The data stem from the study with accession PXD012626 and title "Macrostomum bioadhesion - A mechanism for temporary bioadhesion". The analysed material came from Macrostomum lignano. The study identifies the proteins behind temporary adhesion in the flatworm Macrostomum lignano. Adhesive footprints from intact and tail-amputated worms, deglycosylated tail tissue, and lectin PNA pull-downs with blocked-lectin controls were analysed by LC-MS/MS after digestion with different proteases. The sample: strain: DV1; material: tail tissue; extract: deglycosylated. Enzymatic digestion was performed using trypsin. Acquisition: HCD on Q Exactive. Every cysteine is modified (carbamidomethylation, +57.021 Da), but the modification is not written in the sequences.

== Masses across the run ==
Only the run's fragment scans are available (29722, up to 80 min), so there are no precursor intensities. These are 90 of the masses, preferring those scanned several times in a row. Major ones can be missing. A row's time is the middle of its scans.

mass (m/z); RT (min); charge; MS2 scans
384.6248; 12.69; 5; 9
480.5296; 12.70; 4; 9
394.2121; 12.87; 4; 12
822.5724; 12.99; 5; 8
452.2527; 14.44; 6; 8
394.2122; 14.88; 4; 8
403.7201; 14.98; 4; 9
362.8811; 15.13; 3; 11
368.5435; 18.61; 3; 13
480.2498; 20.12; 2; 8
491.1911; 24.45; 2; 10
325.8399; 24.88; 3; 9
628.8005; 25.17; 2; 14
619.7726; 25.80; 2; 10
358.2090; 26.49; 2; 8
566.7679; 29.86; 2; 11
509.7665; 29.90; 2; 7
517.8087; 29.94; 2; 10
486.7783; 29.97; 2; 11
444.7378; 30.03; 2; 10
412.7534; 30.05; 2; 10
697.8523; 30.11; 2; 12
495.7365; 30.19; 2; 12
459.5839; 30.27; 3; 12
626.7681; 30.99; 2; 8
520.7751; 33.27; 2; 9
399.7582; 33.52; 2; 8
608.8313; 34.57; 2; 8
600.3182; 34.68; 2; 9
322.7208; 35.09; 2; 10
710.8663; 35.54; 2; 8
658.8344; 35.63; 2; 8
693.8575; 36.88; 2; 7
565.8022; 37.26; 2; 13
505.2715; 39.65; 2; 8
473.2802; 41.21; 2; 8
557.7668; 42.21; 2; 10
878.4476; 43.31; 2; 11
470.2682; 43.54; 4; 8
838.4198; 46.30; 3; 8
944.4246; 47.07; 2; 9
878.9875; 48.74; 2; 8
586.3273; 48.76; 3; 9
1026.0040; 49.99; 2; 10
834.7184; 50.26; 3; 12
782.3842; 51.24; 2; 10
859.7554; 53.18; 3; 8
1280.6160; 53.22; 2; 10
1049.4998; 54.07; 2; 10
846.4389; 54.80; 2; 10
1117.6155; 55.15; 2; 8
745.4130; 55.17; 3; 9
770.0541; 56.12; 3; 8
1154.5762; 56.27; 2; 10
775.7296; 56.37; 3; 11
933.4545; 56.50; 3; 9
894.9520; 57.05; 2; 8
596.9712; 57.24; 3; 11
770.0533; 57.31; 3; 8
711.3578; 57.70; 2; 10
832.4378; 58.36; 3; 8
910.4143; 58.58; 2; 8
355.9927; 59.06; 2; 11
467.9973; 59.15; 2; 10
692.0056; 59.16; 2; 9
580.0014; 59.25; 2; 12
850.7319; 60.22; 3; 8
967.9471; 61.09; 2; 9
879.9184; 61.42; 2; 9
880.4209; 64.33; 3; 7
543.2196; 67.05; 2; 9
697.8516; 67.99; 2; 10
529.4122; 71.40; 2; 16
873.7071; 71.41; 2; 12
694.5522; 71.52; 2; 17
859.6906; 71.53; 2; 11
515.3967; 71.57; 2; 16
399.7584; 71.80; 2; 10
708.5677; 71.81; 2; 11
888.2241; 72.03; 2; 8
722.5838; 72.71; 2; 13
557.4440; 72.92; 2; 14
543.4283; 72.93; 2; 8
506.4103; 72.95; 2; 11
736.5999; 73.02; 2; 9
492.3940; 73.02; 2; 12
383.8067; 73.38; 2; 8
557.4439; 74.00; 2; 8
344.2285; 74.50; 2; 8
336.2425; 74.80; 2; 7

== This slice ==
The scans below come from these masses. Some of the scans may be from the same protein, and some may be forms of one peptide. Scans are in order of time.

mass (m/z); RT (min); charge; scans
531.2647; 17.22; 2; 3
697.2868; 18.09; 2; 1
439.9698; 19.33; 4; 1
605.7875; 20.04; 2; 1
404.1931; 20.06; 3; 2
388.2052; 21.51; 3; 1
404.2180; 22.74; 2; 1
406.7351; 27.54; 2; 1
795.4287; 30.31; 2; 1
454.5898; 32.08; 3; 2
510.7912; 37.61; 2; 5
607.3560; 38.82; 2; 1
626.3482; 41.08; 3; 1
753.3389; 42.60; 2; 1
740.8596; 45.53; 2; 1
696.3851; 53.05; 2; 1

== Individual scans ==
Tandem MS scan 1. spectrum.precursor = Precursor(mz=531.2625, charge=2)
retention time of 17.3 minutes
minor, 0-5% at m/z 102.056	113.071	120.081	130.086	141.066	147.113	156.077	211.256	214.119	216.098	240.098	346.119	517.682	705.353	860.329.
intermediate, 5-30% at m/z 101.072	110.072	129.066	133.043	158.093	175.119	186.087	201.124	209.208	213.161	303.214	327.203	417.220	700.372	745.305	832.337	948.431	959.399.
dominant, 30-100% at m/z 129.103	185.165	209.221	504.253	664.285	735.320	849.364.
Likeliest peptide: LVNACSGNAR - 0.99
Source protein: S-formylglutathione hydrolase (A0A1I8IH75)
Fragment matches: y1 = 175.119; y4 = 417.220; y5 = 504.253; y6 = 664.285; y7 = 735.320; y8 = 849.364; y9 = 948.431; b2 = 213.161; b3 = 327.203; y1-NH3 = 158.093; y8-NH3 = 832.337; a2 = 185.165; internal NA = 186.087; internal VN = 214.119; internal NAC = 346.119; imm. C(cam) = 133.043

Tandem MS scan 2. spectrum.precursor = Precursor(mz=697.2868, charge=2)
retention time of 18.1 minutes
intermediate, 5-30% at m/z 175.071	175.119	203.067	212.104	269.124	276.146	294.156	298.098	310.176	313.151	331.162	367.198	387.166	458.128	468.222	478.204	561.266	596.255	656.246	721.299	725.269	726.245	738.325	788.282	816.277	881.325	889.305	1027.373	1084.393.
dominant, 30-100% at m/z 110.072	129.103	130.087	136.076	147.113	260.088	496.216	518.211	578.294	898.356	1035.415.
Likeliest peptide: TYSSGCCSGRMK - 0.35 or something unlisted - 0.65
Source protein: ANK_REP_REGION domain-containing protein (A0A1I8HL18), if the peptide is right
Fragment matches: y1 = 147.113; y6 = 738.325; y7 = 898.356; y8^2+ = 478.204; b5 = 496.216; b6 = 656.246; b7 = 816.277; y1-H2O = 129.103; y1-NH3 = 130.087; y6-NH3 = 721.299; y7-NH3 = 881.325; imm. Y = 136.076

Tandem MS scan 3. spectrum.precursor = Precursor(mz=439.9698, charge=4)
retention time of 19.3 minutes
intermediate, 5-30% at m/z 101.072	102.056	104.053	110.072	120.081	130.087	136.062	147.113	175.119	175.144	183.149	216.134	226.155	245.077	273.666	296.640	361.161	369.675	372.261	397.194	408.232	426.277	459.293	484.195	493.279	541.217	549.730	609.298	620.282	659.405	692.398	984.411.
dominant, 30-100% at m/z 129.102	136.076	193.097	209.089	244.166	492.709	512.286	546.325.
Likeliest peptide: KVEHDEMDNLSSKPK - 0.99
Source protein: RRM domain-containing protein (BOX15_Mlig000993g2, A0A267F826)
Fragment matches: y1 = 147.113; y2 = 244.166; y3 = 372.261; y4 = 459.293; y5 = 546.325; y5^2+ = 273.666; y6 = 659.405; b5 = 609.298; b6^2+ = 369.675; b8 = 984.411; b8^2+ = 492.709; b9^2+ = 549.730; y1-H2O = 129.102; y1-NH3 = 130.087; y2-H2O = 226.155; b5-NH3^2+ = 296.640; b6-NH3^2+ = 361.161; b8-NH3^2+ = 484.195; b9-NH3^2+ = 541.217; internal SK = 216.134; internal DE = 245.077; imm. E = 102.056; imm. M = 104.053; imm. H = 110.072

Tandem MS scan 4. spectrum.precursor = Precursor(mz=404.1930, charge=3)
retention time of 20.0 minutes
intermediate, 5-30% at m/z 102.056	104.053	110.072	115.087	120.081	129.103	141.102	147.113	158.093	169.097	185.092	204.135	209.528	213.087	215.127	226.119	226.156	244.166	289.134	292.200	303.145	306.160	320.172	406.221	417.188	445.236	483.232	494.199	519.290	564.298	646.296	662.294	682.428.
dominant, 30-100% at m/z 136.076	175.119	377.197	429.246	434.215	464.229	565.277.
Likeliest peptide: YRNPDTSAMR - 0.99
Source protein: a variant or close relative of RRM domain-containing protein (BOX15_Mlig000993g2, A0A267F826)
Fragment matches: y1 = 175.119; y2 = 306.160; y3 = 377.197; y4 = 464.229; y5 = 565.277; b2 = 320.172; b3 = 434.215; b5 = 646.296; y1-NH3 = 158.093; y2-NH3 = 289.134; y6-H2O = 662.294; b2-NH3 = 303.145; b3-NH3 = 417.188; a3 = 406.221; internal PD-CO = 185.092; internal PD = 213.087; internal RNPD = 483.232; imm. M = 104.053; imm. Y = 136.076

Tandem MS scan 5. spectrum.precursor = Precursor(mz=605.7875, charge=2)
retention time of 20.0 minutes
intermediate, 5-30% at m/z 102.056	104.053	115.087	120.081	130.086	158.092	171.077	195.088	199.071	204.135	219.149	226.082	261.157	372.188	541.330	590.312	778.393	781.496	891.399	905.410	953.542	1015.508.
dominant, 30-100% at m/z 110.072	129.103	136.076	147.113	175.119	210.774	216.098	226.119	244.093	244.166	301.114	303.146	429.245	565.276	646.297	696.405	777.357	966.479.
The same neutral mass as scan 4, at another charge and at about the same time. Shared peaks include scan 4's b5, y1 and y5.
Likeliest peptide: YRNPDTSAMR - 0.99
Source protein: a variant or close relative of RRM domain-containing protein (BOX15_Mlig000993g2, A0A267F826)
Fragment matches: y1 = 175.119; y5 = 565.276; y7 = 777.357; y8 = 891.399; b5 = 646.297; b8 = 905.410; y1-NH3 = 158.092; b2-NH3 = 303.146; imm. M = 104.053; imm. Y = 136.076

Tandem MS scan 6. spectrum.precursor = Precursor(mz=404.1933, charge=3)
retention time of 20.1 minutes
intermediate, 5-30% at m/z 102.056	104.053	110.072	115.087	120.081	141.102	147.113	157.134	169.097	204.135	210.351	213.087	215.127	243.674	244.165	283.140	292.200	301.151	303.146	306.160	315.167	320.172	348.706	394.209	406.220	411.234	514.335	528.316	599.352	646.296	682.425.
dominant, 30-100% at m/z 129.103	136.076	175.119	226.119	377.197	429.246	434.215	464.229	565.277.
Same precursor as scan 4 and at about the same time. The peaks in common include that scan's b2, b3, b5, y1, y2, y3, y4 and y5.
Likeliest peptide: YRNPDTSAMR - 0.99
Source protein: a variant or close relative of RRM domain-containing protein (BOX15_Mlig000993g2, A0A267F826)
Fragment matches: y1 = 175.119; y2 = 306.160; y3 = 377.197; y4 = 464.229; y5 = 565.277; y5^2+ = 283.140; b2 = 320.172; b3 = 434.215; b5 = 646.296; b2-NH3 = 303.146; a3 = 406.220; internal PD = 213.087; imm. M = 104.053; imm. Y = 136.076
Looks chimeric with: KKGSLPAVPQGK (3+), giving y1 = 147.113; y2 = 204.135; y4 = 429.246; b5 = 514.335; y5 = 528.316; y6 = 599.352; b7 = 682.425

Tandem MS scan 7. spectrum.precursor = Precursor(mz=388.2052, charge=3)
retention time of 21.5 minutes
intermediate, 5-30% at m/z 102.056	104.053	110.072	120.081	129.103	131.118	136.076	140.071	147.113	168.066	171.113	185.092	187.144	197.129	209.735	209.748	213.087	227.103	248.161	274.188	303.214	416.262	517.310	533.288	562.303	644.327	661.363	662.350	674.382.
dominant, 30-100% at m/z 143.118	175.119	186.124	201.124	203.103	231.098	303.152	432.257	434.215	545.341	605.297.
Likeliest peptide: YRNPDTGALR - 0.90
Source protein: RRM domain-containing protein (BOX15_Mlig000993g2, A0A267F826)
Fragment matches: y1 = 175.119; y4 = 416.262; y5 = 517.310; b3 = 434.215; imm. Y = 136.076

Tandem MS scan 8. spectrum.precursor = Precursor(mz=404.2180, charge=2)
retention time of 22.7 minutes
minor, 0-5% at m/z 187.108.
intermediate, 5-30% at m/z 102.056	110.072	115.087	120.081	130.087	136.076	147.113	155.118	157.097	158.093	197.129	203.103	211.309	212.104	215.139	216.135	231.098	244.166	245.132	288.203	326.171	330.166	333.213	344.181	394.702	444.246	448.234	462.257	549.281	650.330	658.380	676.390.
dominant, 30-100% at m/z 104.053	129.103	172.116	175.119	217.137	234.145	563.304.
Likeliest peptide: MLTEVSK - 0.99
Source protein: S-formylglutathione hydrolase (A0A1I8IH75)
Fragment matches: y1 = 147.113; y2 = 234.145; y3 = 333.213; y4 = 462.257; y5 = 563.304; y6 = 676.390; b2 = 245.132; y1-H2O = 129.103; y1-NH3 = 130.087; y2-H2O = 216.135; y4-H2O = 444.246; y6-H2O = 658.380; a2 = 217.137; internal VS = 187.108; internal LT-H2O = 197.129; internal TE-CO = 203.103; internal LT = 215.139; internal TE = 231.098; internal LTE-H2O = 326.171; internal TEV = 330.166; internal LTE = 344.181; imm. E = 102.056; imm. M = 104.053

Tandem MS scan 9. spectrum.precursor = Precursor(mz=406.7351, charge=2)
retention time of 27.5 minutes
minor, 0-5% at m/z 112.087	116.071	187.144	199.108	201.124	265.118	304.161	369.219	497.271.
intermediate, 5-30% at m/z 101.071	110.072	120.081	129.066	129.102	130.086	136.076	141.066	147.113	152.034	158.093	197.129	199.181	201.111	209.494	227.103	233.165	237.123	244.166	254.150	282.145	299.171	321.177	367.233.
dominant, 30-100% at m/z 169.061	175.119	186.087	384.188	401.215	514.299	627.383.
Likeliest peptide: GQLLPER - 0.90
Source protein: S-formylglutathione hydrolase (A0A1I8IH75)
Fragment matches: y1 = 175.119; y2 = 304.161; y3 = 401.215; y4 = 514.299; y5 = 627.383; b2 = 186.087; b3 = 299.171; y3-NH3 = 384.188; y4-NH3 = 497.271; y6-H2O^2+ = 369.219; b2-NH3 = 169.061; b3-NH3 = 282.145; a2 = 158.093; internal PE-CO = 199.108; internal PE = 227.103; imm. Q = 101.071; imm. R-NH3 = 112.087

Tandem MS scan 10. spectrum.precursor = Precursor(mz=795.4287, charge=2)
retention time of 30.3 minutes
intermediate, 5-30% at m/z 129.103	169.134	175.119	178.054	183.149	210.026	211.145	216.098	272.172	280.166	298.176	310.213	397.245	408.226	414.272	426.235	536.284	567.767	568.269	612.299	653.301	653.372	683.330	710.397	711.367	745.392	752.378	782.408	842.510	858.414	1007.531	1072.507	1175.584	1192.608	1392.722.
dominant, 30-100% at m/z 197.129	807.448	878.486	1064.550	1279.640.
Likeliest peptide: VPISQGEAPGPANVPR with an M+1 precursor - 0.99
Source protein: RRM domain-containing protein (BOX15_Mlig000993g2, A0A267F826)
Fragment matches: y1 = 175.119; y2 = 272.172; y6 = 653.372; y7 = 710.397; y8 = 807.448; y9 = 878.486; y10 = 1007.531; y11 = 1064.550; y12 = 1192.608; y13 = 1279.640; y14 = 1392.722; y15^2+ = 745.392; b2 = 197.129; b3 = 310.213; b4 = 397.245; b7 = 711.367; b8 = 782.408; y12-NH3 = 1175.584; a2 = 169.134; internal PI-CO = 183.149; internal PI = 211.145; internal SQ = 216.098; internal PIS-H2O = 280.166; internal PIS = 298.176; internal PISQ = 426.235; internal PGPANV = 536.284; internal PISQGE = 612.299

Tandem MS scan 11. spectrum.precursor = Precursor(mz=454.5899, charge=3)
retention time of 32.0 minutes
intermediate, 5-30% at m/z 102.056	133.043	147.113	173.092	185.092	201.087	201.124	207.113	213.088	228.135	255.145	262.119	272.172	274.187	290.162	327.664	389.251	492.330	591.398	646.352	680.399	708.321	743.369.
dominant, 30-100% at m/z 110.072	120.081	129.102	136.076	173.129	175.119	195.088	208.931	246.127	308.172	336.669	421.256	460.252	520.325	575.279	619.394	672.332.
Likeliest peptide: HGLIVVAPDTSPR - 0.99
Source protein: S-formylglutathione hydrolase (A0A1I8IH75)
Fragment matches: y1 = 175.119; y2 = 272.172; y4 = 460.252; y5 = 575.279; y6 = 672.332; y6^2+ = 336.669; y7 = 743.369; b2 = 195.088; b3 = 308.172; b4 = 421.256; b5 = 520.325; b6 = 619.394; y2-NH3 = 255.145; y6-H2O^2+ = 327.664; b3-H2O = 290.162; a5 = 492.330; a6 = 591.398; internal SP = 185.092; internal PD = 213.088; imm. H = 110.072

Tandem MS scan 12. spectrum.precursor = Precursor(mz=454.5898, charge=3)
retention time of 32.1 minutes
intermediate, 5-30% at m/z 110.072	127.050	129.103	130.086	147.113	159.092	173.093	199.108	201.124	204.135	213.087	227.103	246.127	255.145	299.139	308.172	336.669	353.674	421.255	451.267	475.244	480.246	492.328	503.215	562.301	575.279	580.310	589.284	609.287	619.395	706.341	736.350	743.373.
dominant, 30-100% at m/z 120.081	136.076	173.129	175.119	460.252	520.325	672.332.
Same precursor as scan 11 and at about the same time. Shared peaks include that scan's b5, b6, y1, y4, y5, y6, y6^2+ and y7.
Likeliest peptide: HGLIVVAPDTSPR - 0.99
Source protein: S-formylglutathione hydrolase (A0A1I8IH75)
Fragment matches: y1 = 175.119; y4 = 460.252; y5 = 575.279; y6 = 672.332; y6^2+ = 336.669; y7 = 743.373; b3 = 308.172; b4 = 421.255; b5 = 520.325; b6 = 619.395; y2-NH3 = 255.145; a5 = 492.328; imm. H = 110.072

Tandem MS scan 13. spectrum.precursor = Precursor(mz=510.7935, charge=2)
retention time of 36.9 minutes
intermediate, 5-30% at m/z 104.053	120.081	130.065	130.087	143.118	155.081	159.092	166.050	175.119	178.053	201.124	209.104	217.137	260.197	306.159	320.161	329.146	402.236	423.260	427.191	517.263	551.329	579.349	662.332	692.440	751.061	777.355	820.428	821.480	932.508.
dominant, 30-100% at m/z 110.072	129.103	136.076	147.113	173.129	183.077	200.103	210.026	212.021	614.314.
Likeliest peptide: AQELGVYLK - 0.90
Source protein: EF-hand domain-containing protein (BOX15_Mlig009131g1, A0A267GBJ9)
Fragment matches: y1 = 147.113; y2 = 260.197; y3 = 423.260; y5 = 579.349; y6 = 692.440; y7 = 821.480; b2 = 200.103; b3 = 329.146; y1-H2O = 129.103; y1-NH3 = 130.087; y7-H2O^2+ = 402.236; y8-NH3 = 932.508; b2-NH3 = 183.077; internal GVY = 320.161; imm. Y = 136.076

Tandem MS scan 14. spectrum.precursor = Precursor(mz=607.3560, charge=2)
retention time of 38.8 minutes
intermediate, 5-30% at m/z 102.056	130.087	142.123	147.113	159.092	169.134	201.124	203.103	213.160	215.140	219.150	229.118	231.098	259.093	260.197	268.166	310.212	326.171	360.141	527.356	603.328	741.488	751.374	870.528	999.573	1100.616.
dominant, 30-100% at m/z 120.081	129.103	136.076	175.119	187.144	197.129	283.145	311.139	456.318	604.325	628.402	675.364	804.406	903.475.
Likeliest peptide: ITEELTAPVLK - 0.99
Source protein: RRM domain-containing protein (BOX15_Mlig000993g2, A0A267F826)
Fragment matches: y1 = 147.113; y2 = 260.197; y4 = 456.318; y5 = 527.356; y6 = 628.402; y7 = 741.488; y8 = 870.528; y9 = 999.573; y10 = 1100.616; b2 = 215.140; y1-H2O = 129.103; y1-NH3 = 130.087; b2-H2O = 197.129; b3-H2O = 326.171; a2 = 187.144; internal APV = 268.166; internal PVL = 310.212; internal TEE = 360.141; imm. E = 102.056

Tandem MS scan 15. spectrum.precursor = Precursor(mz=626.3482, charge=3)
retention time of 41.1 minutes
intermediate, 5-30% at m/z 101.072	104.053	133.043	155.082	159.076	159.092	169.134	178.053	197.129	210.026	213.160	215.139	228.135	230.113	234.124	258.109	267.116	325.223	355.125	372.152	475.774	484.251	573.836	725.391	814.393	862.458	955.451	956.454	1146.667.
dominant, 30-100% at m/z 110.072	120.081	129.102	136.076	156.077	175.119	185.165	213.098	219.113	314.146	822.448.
Likeliest peptide: LVQENFPVKPGAIGITGH - 0.99
Source protein: S-formylglutathione hydrolase (A0A1I8IH75)
Fragment matches: y1 = 156.077; y2 = 213.098; y3 = 314.146; y5 = 484.251; y8 = 725.391; y9 = 822.448; y10^2+ = 475.774; y12 = 1146.667; y12^2+ = 573.836; b2 = 213.160; a2 = 185.165; internal PG = 155.082; internal TG = 159.076; internal PV-CO = 169.134; internal PV = 197.129; internal IT = 215.139; internal VQ = 228.135; internal QE-CO = 230.113; internal QE = 258.109; internal PVK = 325.223; internal QEN = 372.152; imm. Q = 101.072; imm. H = 110.072; imm. F = 120.081

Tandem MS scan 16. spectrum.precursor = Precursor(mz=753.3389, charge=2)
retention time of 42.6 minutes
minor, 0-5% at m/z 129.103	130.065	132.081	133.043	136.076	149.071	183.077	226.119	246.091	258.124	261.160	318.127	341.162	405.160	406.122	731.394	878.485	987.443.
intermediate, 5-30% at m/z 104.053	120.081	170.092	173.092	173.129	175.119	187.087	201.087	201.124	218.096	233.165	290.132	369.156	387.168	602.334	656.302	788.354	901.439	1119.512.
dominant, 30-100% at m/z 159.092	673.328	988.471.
Likeliest peptide: EAWMSLDPNGTER - 0.99
Source protein: EF-hand domain-containing protein (BOX15_Mlig009131g1, A0A267GBJ9)
Fragment matches: y1 = 175.119; y6 = 673.328; y7 = 788.354; y8 = 901.439; y9 = 988.471; y10 = 1119.512; b2 = 201.087; b3 = 387.168; y6-NH3 = 656.302; b2-H2O = 183.077; b3-H2O = 369.156; a2 = 173.092; internal SL-CO = 173.129; internal SL = 201.124; internal AW = 258.124; internal WM-CO = 290.132; internal WM = 318.127; internal WMS = 405.160; imm. M = 104.053; imm. W = 159.092

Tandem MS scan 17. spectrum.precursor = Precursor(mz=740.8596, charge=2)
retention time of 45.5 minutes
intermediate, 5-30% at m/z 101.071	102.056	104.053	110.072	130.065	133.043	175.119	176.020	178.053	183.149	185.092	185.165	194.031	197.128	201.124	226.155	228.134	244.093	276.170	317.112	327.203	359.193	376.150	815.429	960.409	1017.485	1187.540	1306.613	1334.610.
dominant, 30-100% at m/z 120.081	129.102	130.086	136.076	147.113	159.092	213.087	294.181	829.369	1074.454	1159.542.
Likeliest peptide: [Acetyl]-SAIDREDMNIFK - 0.90
Source protein: EF-hand domain-containing protein (BOX15_Mlig009131g1, A0A267GBJ9)
Fragment matches: y1 = 147.113; y2 = 294.181; b7 = 829.369; b8 = 960.409; b9 = 1074.454; b10 = 1187.540; b11 = 1334.610; y1-H2O = 129.102; y1-NH3 = 130.086; y2-H2O = 276.170; a1 = 102.056; a10 = 1159.542; a11 = 1306.613; internal NI = 228.134; imm. M = 104.053; imm. F = 120.081

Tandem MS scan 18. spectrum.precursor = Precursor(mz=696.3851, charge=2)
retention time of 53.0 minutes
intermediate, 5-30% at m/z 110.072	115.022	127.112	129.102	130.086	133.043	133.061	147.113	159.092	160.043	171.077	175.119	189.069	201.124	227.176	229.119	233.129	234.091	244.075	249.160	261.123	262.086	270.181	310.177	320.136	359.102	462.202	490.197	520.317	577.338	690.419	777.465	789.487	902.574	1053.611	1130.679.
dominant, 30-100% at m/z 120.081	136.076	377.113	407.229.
Likeliest peptide: CTDLIVLGLPYK - 0.99
Source protein: RRM domain-containing protein (BOX15_Mlig000993g2, A0A267F826)
Fragment matches: y1 = 147.113; y2 = 310.177; y3 = 407.229; y4 = 520.317; y5 = 577.338; y6 = 690.419; y7 = 789.487; y8 = 902.574; y10 = 1130.679; b2 = 262.086; b3 = 377.113; b4 = 490.197; y1-H2O = 129.102; y1-NH3 = 130.086; b2-H2O = 244.075; b3-H2O = 359.102; a1 = 133.043; a2 = 234.091; a4 = 462.202; internal DL-CO = 201.124; internal LI = 227.176; internal DL = 229.119; internal PY-CO = 233.129; internal PY = 261.123; internal VLG = 270.181; imm. Y = 136.076

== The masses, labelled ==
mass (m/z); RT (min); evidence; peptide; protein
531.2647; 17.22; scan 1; LVNACSGNAR; S-formylglutathione hydrolase (A0A1I8IH75)
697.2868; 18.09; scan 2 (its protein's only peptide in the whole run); TYSSGCCSGRMK (only a guess); ANK_REP_REGION domain-containing protein (A0A1I8HL18), if the peptide is right (rests on one peptide)
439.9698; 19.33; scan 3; KVEHDEMDNLSSKPK; RRM domain-containing protein (A0A267F826)
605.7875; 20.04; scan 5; YRNPDTSAMR; a variant or close relative of RRM domain-containing protein (A0A267F826)
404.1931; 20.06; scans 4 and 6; YRNPDTSAMR; a variant or close relative of RRM domain-containing protein (A0A267F826)
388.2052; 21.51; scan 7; YRNPDTGALR; RRM domain-containing protein (A0A267F826)
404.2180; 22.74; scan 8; MLTEVSK; S-formylglutathione hydrolase (A0A1I8IH75)
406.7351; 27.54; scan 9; GQLLPER; S-formylglutathione hydrolase (A0A1I8IH75)
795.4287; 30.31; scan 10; VPISQGEAPGPANVPR with an M+1 precursor; RRM domain-containing protein (A0A267F826)
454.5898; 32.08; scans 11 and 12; HGLIVVAPDTSPR; S-formylglutathione hydrolase (A0A1I8IH75)
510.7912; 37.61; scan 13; AQELGVYLK; EF-hand domain-containing protein (A0A267GBJ9)
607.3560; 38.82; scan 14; ITEELTAPVLK; RRM domain-containing protein (A0A267F826)
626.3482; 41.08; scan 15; LVQENFPVKPGAIGITGH; S-formylglutathione hydrolase (A0A1I8IH75)
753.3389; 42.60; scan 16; EAWMSLDPNGTER; EF-hand domain-containing protein (A0A267GBJ9)
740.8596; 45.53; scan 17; [Acetyl]-SAIDREDMNIFK; EF-hand domain-containing protein (A0A267GBJ9)
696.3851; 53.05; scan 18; CTDLIVLGLPYK; RRM domain-containing protein (A0A267F826)

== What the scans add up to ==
- Scans 1, 8, 9, 11, 12 and 15: 5 peptides of S-formylglutathione hydrolase (A0A1I8IH75). These scans cover residues 1339-1345, 1411-1423, 1468-1485 and 1570-1586 of its 1621 residues.
- Scans 3, 4, 5, 6, 7, 10, 14 and 18: 6 peptides of RRM domain-containing protein (BOX15_Mlig000993g2, A0A267F826) or of its close relatives.
- Scans 13, 16 and 17: 3 peptides of EF-hand domain-containing protein (BOX15_Mlig009131g1, A0A267GBJ9). These scans cover residues 2-26 and 30-38 of its 188 residues.